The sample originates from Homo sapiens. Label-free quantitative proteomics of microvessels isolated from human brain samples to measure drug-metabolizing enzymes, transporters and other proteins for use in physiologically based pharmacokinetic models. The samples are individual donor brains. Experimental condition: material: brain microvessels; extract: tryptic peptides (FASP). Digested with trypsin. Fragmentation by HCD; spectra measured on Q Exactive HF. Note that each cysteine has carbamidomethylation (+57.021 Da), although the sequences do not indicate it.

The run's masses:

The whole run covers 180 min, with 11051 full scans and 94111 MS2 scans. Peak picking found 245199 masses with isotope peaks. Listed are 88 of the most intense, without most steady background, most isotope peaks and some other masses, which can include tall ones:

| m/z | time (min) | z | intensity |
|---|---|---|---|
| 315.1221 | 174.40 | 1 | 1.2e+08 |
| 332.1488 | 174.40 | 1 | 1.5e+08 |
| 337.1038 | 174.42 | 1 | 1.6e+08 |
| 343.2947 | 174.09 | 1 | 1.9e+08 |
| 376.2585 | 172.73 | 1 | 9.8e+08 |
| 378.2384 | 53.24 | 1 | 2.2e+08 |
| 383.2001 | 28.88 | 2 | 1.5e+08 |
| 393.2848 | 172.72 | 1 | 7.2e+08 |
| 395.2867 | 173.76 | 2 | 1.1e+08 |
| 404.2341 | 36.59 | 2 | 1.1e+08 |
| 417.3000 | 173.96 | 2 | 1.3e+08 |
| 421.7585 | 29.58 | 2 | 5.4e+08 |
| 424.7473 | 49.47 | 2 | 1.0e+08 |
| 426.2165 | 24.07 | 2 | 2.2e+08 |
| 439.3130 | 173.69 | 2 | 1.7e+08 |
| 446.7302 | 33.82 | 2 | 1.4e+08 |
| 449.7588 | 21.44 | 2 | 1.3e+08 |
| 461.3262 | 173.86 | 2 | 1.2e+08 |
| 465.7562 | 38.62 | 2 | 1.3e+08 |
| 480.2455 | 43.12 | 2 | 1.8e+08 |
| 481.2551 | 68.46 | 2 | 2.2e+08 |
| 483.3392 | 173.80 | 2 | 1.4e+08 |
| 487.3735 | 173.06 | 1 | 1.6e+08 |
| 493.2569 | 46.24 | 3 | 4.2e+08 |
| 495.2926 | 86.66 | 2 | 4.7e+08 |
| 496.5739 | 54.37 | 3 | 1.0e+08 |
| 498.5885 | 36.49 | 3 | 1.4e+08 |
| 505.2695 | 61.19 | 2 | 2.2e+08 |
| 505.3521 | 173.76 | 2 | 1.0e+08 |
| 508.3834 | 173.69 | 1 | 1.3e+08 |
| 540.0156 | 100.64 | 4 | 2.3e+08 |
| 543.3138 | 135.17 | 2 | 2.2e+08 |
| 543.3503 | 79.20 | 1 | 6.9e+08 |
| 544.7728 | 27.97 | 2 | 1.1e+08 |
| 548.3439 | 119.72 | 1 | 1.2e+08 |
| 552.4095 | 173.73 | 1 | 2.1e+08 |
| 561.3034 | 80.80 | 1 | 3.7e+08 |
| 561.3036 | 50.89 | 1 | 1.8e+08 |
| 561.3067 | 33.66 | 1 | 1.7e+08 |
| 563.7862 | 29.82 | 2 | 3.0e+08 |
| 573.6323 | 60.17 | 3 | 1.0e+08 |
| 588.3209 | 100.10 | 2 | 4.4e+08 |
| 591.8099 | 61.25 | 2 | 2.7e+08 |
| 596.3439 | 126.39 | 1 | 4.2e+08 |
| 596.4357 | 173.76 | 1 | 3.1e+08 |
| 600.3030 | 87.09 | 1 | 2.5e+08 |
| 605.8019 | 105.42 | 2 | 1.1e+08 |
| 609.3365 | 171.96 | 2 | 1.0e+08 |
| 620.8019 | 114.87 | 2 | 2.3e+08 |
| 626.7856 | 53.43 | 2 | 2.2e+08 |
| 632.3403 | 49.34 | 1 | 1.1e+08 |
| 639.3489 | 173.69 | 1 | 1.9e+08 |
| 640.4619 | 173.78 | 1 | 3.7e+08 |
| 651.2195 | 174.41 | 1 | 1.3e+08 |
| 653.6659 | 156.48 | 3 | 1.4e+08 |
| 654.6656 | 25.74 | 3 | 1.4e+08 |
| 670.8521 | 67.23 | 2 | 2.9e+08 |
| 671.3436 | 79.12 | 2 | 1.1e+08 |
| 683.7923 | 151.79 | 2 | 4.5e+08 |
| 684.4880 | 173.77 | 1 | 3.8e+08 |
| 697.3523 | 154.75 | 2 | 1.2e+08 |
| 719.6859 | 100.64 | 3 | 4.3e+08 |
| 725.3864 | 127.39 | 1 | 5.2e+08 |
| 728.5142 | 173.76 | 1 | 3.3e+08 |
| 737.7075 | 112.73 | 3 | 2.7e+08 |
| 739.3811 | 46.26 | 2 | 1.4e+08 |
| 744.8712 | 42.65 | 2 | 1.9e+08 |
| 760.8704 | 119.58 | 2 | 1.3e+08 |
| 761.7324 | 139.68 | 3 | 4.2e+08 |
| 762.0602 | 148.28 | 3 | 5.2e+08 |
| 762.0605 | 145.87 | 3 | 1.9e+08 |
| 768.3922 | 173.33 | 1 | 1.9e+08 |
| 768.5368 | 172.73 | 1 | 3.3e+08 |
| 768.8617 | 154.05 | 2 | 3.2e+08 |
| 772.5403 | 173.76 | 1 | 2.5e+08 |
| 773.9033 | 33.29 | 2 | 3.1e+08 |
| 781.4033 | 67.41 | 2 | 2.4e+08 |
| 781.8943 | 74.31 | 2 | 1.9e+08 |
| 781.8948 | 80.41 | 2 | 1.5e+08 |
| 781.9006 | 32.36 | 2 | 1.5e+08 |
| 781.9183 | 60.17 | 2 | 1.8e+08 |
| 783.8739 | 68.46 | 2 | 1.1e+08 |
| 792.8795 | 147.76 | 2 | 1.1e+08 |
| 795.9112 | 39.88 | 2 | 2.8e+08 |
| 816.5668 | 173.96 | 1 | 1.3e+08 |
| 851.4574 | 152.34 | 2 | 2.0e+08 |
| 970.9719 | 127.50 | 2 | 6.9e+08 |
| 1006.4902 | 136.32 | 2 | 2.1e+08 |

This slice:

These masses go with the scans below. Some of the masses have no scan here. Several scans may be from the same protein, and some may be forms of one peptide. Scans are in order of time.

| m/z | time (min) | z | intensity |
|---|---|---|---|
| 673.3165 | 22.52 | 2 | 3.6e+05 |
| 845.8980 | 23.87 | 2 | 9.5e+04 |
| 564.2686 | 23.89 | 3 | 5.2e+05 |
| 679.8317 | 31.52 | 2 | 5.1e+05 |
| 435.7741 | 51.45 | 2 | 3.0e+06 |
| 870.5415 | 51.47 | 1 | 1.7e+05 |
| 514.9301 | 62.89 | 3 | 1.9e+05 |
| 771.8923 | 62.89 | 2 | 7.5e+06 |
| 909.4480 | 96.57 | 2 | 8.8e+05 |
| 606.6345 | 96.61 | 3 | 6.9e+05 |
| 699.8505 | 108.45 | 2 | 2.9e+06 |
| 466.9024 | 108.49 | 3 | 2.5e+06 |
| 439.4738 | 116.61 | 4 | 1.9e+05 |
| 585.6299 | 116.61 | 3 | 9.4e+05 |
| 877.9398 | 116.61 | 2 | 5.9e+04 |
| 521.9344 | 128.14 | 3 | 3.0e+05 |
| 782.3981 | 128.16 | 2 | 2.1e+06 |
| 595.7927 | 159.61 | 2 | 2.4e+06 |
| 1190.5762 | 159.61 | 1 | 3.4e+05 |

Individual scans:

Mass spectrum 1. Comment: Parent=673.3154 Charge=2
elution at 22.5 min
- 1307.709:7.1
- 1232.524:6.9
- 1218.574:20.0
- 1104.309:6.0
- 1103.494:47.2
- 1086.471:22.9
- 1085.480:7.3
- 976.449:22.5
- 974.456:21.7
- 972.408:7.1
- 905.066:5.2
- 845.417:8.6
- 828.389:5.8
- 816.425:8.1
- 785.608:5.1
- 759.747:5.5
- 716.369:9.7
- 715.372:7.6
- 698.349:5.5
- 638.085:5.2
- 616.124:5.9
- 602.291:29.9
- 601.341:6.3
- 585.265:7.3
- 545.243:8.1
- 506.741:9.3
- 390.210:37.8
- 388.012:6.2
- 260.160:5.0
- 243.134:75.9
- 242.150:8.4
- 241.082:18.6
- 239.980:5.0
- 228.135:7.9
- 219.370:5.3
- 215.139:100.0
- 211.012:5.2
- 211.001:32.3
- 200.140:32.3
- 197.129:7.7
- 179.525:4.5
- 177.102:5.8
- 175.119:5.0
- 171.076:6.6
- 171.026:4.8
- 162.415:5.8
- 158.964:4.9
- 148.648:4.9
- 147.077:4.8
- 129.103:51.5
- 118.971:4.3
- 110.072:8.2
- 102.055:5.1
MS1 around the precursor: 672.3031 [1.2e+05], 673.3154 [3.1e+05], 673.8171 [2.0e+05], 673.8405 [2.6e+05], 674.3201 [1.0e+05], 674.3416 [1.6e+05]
Candidate sequences:
* LEEEEDRGQQL | 99%
Matched peaks: 260.160 -> y(2), 601.341 -> y(5), 716.369 -> y(6), 845.417 -> y(7), 974.456 -> y(8), 1103.494 -> y(9), 1232.524 -> y(10), 243.134 -> b(2), 1086.471 -> b(9), 242.150 -> y(2)-H2O, 698.349 -> y(6)-H2O, 828.389 -> y(7)-NH3, 1085.480 -> y(9)-H2O, 215.139 -> a(2), 102.055 -> imm(E)

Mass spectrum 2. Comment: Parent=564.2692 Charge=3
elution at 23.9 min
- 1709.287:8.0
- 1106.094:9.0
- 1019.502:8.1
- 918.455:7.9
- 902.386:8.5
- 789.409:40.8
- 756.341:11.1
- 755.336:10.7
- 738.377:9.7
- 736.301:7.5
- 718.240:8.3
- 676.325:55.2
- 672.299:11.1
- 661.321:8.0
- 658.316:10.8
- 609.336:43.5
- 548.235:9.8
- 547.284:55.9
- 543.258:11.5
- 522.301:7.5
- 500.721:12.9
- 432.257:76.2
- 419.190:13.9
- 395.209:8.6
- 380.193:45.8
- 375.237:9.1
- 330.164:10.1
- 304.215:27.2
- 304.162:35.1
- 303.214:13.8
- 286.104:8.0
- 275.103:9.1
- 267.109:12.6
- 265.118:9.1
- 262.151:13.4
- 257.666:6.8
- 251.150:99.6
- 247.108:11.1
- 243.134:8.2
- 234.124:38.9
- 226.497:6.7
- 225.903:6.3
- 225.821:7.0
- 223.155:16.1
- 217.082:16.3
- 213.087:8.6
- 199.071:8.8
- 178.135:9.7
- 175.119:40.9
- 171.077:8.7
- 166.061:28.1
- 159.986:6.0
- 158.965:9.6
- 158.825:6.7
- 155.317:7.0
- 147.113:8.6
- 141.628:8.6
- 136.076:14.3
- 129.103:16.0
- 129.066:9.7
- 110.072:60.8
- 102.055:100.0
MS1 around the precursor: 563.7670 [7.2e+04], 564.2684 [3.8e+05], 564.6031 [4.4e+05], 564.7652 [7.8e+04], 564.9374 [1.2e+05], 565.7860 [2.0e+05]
Candidate sequences:
* LHEYETELEDERK | 99%
Matched peaks: 147.113 -> y(1), 303.214 -> y(2), 432.257 -> y(3), 547.284 -> y(4), 676.325 -> y(5), 789.409 -> y(6), 395.209 -> y(6)²⁺, 918.455 -> y(7), 1019.502 -> y(8), 251.150 -> b(2), 380.193 -> b(3), 543.258 -> b(4), 672.299 -> b(5), 902.386 -> b(7), 129.103 -> y(1)-H2O, 658.316 -> y(5)-H2O, 755.336 -> b(6)-H2O, 223.155 -> a(2), 243.134 -> int EL, 267.109 -> int HE, 102.055 -> imm(E), 110.072 -> imm(H), 136.076 -> imm(Y)

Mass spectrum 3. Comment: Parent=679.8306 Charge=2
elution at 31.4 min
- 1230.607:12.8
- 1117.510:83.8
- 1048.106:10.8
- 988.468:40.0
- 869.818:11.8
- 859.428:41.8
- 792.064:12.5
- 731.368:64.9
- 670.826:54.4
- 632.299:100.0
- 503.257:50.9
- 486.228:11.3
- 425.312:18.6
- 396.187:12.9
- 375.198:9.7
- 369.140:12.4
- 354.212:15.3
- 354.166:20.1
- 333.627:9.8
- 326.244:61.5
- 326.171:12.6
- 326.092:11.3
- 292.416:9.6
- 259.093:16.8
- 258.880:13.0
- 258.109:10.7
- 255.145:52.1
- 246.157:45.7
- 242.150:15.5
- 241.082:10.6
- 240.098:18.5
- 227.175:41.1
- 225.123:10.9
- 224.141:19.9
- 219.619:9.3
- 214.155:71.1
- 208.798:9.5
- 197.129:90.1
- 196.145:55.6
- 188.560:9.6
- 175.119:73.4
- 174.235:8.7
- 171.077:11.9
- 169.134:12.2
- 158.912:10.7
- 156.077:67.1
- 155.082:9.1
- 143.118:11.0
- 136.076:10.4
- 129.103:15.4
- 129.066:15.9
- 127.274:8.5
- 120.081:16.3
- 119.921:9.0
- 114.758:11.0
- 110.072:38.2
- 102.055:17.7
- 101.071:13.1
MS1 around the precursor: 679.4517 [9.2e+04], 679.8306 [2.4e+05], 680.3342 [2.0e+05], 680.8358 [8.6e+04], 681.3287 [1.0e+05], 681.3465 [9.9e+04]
Candidate sequences:
* QLEEQVEQEAR | 99%
Matched peaks: 175.119 -> y(1), 246.157 -> y(2), 375.198 -> y(3), 503.257 -> y(4), 632.299 -> y(5), 731.368 -> y(6), 859.428 -> y(7), 988.468 -> y(8), 1117.510 -> y(9), 1230.607 -> y(10), 242.150 -> b(2), 486.228 -> y(4)-NH3, 224.141 -> b(2)-H2O, 225.123 -> b(2)-NH3, 354.166 -> b(3)-NH3, 101.071 -> a(1), 214.155 -> a(2), 670.826 -> parent-H2O²⁺, 240.098 -> int EQ-H2O, 241.082 -> int EE-H2O, 258.109 -> int EQ, 259.093 -> int EE, 102.055 -> imm(E)

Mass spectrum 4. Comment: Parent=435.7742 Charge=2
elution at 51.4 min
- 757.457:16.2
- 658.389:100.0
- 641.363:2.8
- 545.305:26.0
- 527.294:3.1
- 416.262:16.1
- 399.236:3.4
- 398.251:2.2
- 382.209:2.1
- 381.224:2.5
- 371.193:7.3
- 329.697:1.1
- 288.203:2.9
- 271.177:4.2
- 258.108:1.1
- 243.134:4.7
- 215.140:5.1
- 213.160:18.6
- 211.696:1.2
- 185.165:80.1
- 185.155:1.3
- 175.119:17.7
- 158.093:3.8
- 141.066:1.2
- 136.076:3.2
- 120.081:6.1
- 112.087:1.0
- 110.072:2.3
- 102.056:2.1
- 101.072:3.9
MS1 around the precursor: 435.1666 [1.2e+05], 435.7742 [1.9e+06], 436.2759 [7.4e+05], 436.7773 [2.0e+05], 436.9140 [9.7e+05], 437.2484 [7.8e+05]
Candidate sequences:
* LVLEQLR | 99%
Matched peaks: 175.119 -> y(1), 288.203 -> y(2), 416.262 -> y(3), 545.305 -> y(4), 658.389 -> y(5), 329.697 -> y(5)²⁺, 757.457 -> y(6), 213.160 -> b(2), 158.093 -> y(1)-NH3, 271.177 -> y(2)-NH3, 398.251 -> y(3)-H2O, 399.236 -> y(3)-NH3, 527.294 -> y(4)-H2O, 641.363 -> y(5)-NH3, 185.165 -> a(2), 215.140 -> int LE-CO, 243.134 -> int LE, 258.108 -> int EQ, 371.193 -> int LEQ, 101.072 -> imm(Q), 102.056 -> imm(E), 112.087 -> imm(R-NH3)

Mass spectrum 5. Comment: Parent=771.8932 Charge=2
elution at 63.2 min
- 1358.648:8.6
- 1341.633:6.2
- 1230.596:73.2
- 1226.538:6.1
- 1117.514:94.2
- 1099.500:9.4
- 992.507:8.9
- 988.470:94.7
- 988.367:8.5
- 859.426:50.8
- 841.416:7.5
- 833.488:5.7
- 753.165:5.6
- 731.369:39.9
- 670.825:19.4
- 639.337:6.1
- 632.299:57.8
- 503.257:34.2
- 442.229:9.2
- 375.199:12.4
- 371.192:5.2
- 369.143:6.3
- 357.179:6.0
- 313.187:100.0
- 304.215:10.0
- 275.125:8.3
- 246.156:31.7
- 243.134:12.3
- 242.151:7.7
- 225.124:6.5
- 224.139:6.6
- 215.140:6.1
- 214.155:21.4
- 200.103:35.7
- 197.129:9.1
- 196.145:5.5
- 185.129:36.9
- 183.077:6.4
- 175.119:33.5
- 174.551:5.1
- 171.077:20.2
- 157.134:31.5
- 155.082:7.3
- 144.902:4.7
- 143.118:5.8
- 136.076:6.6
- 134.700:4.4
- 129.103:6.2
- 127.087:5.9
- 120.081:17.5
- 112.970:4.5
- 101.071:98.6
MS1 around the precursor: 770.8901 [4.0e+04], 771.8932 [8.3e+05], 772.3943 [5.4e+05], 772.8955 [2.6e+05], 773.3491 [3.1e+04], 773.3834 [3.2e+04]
Against scan 3, this peptide measures about 184.13 Da heavier. Shared peaks include that scan's y(3), y(4), y(5), y(6), y(7), y(8), y(9) and y(10).
Candidate sequences:
* IAQLEEQVEQEAR | 99%
Matched peaks: 175.119 -> y(1), 246.156 -> y(2), 375.199 -> y(3), 503.257 -> y(4), 632.299 -> y(5), 731.369 -> y(6), 859.426 -> y(7), 988.470 -> y(8), 1117.514 -> y(9), 1230.596 -> y(10), 1358.648 -> y(11), 185.129 -> b(2), 313.187 -> b(3), 357.179 -> y(6)-H2O²⁺, 841.416 -> y(7)-H2O, 1099.500 -> y(9)-H2O, 1341.633 -> y(11)-NH3, 670.825 -> y(11)-H2O²⁺, 157.134 -> a(2), 200.103 -> int AQ, 214.155 -> int QL-CO, 215.140 -> int LE-CO, 225.124 -> int LE-H2O, 242.151 -> int QL, 243.134 -> int LE, 371.192 -> int QLE, 442.229 -> int AQLE, 101.071 -> imm(Q)

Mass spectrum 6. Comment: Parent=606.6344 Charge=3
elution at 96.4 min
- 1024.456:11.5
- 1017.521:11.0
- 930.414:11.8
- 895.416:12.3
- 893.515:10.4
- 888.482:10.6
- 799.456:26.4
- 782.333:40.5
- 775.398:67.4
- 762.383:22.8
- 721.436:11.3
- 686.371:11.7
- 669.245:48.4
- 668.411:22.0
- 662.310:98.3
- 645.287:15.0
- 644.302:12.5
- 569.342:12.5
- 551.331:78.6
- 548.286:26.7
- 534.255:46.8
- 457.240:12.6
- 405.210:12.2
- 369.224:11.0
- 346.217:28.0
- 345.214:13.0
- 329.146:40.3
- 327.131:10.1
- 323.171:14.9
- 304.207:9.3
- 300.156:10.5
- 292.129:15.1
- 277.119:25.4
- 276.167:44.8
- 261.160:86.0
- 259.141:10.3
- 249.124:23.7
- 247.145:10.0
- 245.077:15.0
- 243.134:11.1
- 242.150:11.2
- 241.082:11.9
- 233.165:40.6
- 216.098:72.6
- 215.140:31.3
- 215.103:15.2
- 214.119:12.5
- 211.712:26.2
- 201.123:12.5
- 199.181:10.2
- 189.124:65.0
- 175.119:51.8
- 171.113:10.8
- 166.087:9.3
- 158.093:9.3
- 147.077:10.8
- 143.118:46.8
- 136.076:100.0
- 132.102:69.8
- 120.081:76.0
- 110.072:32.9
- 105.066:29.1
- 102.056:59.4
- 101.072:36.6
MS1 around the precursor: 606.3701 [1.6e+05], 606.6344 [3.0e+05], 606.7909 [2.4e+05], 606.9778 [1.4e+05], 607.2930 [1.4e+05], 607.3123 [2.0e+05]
Candidate sequences:
* SQLQDTQELLQEETR | 99%
Matched peaks: 175.119 -> y(1), 276.167 -> y(2), 405.210 -> y(3), 534.255 -> y(4), 662.310 -> y(5), 775.398 -> y(6), 888.482 -> y(7), 1017.521 -> y(8), 216.098 -> b(2), 457.240 -> b(4), 930.414 -> b(8), 158.093 -> y(1)-NH3, 259.141 -> y(2)-NH3, 644.302 -> y(5)-H2O, 645.287 -> y(5)-NH3, 101.072 -> imm(Q), 102.056 -> imm(E)

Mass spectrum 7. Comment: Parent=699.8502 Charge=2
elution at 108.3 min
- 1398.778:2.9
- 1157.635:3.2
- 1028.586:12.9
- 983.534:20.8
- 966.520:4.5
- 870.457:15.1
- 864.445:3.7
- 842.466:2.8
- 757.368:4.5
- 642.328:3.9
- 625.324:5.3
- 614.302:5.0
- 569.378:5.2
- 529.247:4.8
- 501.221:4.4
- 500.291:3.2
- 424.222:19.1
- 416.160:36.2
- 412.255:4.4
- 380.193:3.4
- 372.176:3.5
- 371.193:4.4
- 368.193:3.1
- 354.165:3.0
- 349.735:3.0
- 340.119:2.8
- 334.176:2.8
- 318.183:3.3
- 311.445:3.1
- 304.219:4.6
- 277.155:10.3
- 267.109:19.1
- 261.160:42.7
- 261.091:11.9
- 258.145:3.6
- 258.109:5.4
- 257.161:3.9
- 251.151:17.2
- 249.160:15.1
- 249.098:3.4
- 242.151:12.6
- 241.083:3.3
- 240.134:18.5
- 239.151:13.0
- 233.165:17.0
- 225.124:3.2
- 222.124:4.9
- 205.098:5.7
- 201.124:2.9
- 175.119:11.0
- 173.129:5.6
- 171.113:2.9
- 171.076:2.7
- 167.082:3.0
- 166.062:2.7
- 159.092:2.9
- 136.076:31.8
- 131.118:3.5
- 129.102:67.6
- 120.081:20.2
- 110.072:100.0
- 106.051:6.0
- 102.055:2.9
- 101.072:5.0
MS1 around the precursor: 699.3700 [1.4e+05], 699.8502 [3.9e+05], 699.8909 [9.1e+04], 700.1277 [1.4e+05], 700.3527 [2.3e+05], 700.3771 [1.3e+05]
Candidate sequences:
* KQELEEILHEM | 99%
Matched peaks: 416.160 -> y(3), 529.247 -> y(4), 642.328 -> y(5), 257.161 -> b(2), 757.368 -> b(6), 870.457 -> b(7), 983.534 -> b(8), 625.324 -> b(10)²⁺, 261.091 -> y(2)-H2O, 239.151 -> b(2)-H2O, 240.134 -> b(2)-NH3, 368.193 -> b(3)-H2O, 966.520 -> b(8)-NH3, 842.466 -> a(7), 354.165 -> int ELE-H2O, 371.193 -> int QEL, 372.176 -> int ELE, 380.193 -> int LHE, 501.221 -> int ELEE, 101.072 -> imm(Q), 102.055 -> imm(E), 110.072 -> imm(H)

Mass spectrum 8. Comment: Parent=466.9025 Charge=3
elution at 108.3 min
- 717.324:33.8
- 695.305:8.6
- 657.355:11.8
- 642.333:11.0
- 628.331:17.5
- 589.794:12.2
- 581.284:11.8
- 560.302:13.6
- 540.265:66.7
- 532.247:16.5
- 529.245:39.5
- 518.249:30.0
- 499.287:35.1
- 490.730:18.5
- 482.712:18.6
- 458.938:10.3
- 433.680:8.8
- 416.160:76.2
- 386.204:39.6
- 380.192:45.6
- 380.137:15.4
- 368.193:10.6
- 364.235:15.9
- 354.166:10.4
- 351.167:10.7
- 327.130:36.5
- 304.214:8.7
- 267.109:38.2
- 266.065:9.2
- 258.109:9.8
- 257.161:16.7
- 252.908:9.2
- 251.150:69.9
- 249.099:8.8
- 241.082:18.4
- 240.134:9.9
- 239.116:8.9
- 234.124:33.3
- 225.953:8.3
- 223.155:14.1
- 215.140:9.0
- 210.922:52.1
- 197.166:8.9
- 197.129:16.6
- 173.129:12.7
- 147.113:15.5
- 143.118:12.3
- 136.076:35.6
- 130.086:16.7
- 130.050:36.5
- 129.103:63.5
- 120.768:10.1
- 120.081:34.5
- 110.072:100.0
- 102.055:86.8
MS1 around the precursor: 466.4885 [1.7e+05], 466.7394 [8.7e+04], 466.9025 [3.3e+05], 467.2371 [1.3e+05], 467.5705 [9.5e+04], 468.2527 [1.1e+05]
The same neutral mass as scan 7, in a different charge state and at about the same time. The peaks in common include scan 7's b(2), y(3), y(4) and y(5).
Candidate sequences:
* KQELEEILHEM | 99%
Matched peaks: 416.160 -> y(3), 529.245 -> y(4), 642.333 -> y(5), 257.161 -> b(2), 386.204 -> b(3), 499.287 -> b(4), 628.331 -> b(5), 240.134 -> b(2)-NH3, 120.081 -> b(2)-H2O²⁺, 368.193 -> b(3)-H2O, 364.235 -> int ILH, 380.192 -> int LHE, 102.055 -> imm(E), 110.072 -> imm(H)

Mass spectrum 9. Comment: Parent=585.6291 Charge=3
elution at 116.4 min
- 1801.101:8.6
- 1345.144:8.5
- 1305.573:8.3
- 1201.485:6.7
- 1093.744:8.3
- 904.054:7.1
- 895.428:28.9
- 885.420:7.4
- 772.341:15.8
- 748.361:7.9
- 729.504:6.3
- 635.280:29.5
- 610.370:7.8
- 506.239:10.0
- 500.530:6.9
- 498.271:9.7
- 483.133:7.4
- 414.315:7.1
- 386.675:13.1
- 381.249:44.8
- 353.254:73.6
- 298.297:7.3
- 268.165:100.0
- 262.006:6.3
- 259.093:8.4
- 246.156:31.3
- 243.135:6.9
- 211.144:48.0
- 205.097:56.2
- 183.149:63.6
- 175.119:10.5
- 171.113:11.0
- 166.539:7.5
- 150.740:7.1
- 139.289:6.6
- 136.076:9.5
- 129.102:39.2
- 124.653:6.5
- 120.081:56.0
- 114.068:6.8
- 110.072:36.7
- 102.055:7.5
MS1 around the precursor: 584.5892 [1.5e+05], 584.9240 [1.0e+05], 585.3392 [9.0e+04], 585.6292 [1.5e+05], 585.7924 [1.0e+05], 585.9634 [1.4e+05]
Candidate sequences:
* KQELEEILHEMEAR | 90%
Matched peaks: 175.119 -> y(1), 246.156 -> y(2), 506.239 -> y(4), 635.280 -> y(5), 772.341 -> y(6), 386.675 -> y(6)²⁺, 885.420 -> y(7), 120.081 -> b(2)-H2O²⁺, 102.055 -> imm(E), 110.072 -> imm(H)

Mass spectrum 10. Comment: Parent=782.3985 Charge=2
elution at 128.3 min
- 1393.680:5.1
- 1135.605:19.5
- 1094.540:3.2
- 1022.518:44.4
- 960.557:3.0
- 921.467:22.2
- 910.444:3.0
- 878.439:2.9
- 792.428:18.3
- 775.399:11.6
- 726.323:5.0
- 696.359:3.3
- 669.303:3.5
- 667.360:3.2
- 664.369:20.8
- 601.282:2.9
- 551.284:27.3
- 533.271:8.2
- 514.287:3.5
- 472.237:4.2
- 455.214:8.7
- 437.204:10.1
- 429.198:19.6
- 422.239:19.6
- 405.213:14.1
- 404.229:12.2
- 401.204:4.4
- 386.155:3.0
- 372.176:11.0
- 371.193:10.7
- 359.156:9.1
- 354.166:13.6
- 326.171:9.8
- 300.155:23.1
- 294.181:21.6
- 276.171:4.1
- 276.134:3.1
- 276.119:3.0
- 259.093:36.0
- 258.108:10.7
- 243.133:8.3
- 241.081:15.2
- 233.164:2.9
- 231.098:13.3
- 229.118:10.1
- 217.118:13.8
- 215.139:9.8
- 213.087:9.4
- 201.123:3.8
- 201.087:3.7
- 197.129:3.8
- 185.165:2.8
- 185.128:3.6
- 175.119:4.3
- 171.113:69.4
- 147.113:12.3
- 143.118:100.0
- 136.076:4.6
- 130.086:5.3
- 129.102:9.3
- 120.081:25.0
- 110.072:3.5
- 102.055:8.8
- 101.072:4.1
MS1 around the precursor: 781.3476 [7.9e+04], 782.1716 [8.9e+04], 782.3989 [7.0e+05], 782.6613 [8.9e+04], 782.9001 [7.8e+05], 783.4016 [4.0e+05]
Candidate sequences:
* AVEELTEQLEQFK | 99%
Matched peaks: 147.113 -> y(1), 294.181 -> y(2), 422.239 -> y(3), 551.284 -> y(4), 664.369 -> y(5), 792.428 -> y(6), 921.467 -> y(7), 1022.518 -> y(8), 1135.605 -> y(9), 1393.680 -> y(11), 171.113 -> b(2), 300.155 -> b(3), 429.198 -> b(4), 129.102 -> y(1)-H2O, 130.086 -> y(1)-NH3, 276.171 -> y(2)-H2O, 404.229 -> y(3)-H2O, 405.213 -> y(3)-NH3, 533.271 -> y(4)-H2O, 775.399 -> y(6)-NH3, 143.118 -> a(2), 401.204 -> a(4), 197.129 -> int LT-H2O, 201.123 -> int VE-CO, 213.087 -> int TE-H2O, 215.139 -> int LT, 229.118 -> int VE, 231.098 -> int TE, 241.081 -> int EE-H2O, 243.133 -> int EL, 258.108 -> int EQ, 259.093 -> int EE, 276.134 -> int QF, 354.166 -> int EEL-H2O, 359.156 -> int TEQ, 371.193 -> int EQL, 372.176 -> int EEL, 472.237 -> int LTEQ, 101.072 -> imm(Q), 102.055 -> imm(E), 120.081 -> imm(F)

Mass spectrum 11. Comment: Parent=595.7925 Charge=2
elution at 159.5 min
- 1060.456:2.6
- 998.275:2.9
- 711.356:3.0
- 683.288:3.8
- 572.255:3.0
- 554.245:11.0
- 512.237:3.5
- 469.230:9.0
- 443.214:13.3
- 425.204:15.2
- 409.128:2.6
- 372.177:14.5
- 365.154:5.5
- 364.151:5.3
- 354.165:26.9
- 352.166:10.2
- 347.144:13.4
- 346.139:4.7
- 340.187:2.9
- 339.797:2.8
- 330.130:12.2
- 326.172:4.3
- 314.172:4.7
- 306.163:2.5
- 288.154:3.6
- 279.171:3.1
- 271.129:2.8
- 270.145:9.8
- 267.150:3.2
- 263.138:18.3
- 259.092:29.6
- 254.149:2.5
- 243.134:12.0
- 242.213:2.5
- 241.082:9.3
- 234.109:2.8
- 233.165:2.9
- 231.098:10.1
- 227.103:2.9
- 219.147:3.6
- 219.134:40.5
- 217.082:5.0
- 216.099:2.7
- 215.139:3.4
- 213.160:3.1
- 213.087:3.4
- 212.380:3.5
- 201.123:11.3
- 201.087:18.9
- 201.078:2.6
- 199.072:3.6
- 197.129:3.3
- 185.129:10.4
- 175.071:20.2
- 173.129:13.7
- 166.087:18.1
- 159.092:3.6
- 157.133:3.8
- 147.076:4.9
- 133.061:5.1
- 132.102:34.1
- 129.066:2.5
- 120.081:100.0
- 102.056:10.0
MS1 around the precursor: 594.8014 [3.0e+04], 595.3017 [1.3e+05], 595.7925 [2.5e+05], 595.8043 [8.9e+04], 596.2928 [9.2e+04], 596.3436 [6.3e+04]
Candidate sequences:
* EELAEELASSL | 99%
Matched peaks: 132.102 -> y(1), 219.134 -> y(2), 306.163 -> y(3), 259.092 -> b(2), 372.177 -> b(3), 443.214 -> b(4), 572.255 -> b(5), 201.123 -> y(2)-H2O, 288.154 -> y(3)-H2O, 241.082 -> b(2)-H2O, 354.165 -> b(3)-H2O, 425.204 -> b(4)-H2O, 554.245 -> b(5)-H2O, 683.288 -> b(6)-H2O, 102.056 -> a(1), 231.098 -> a(2), 314.172 -> int ELA, 330.130 -> int AEE

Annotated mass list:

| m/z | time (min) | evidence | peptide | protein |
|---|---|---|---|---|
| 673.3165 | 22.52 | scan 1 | LEEEEDRGQQL | MYH11 |
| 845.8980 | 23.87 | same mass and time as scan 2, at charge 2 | LHEYETELEDERK | MYH11 |
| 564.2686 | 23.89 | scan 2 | LHEYETELEDERK | MYH11 |
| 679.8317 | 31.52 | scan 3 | QLEEQVEQEAR | MYH11 |
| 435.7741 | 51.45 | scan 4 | LVLEQLR | MYH11 |
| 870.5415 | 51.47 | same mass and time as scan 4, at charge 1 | LVLEQLR | MYH11 |
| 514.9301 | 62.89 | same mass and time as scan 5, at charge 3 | IAQLEEQVEQEAR | MYH11 |
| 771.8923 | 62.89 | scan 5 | IAQLEEQVEQEAR | MYH11 |
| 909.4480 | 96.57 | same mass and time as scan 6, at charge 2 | SQLQDTQELLQEETR | MYH11 (or a close relative) |
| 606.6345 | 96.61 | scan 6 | SQLQDTQELLQEETR | MYH11 (or a close relative) |
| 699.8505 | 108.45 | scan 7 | KQELEEILHEM | MYH11 |
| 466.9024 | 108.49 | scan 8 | KQELEEILHEM | MYH11 |
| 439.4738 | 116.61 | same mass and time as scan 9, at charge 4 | KQELEEILHEMEAR | MYH11 |
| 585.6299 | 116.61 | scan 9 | KQELEEILHEMEAR | MYH11 |
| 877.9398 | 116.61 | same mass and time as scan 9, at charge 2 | KQELEEILHEMEAR | MYH11 |
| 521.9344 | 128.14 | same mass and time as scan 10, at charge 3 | AVEELTEQLEQFK | MYH11 |
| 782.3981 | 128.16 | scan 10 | AVEELTEQLEQFK | MYH11 |
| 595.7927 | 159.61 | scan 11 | EELAEELASSL | MYH11 |
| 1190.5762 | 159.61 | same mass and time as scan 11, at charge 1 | EELAEELASSL | MYH11 |

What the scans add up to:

- Scans 1, 2, 3, 4, 5, 6, 7, 8, 9, 10 and 11: 10 peptides of Myosin-11 (MYH11, P35749). These scans cover residues 694-700, 917-941, 1204-1216, 1315-1329, 1598-1610, 1711-1721 and 1823-1835 of its 1972 residues. 1 of the peptides could also come from a close relative.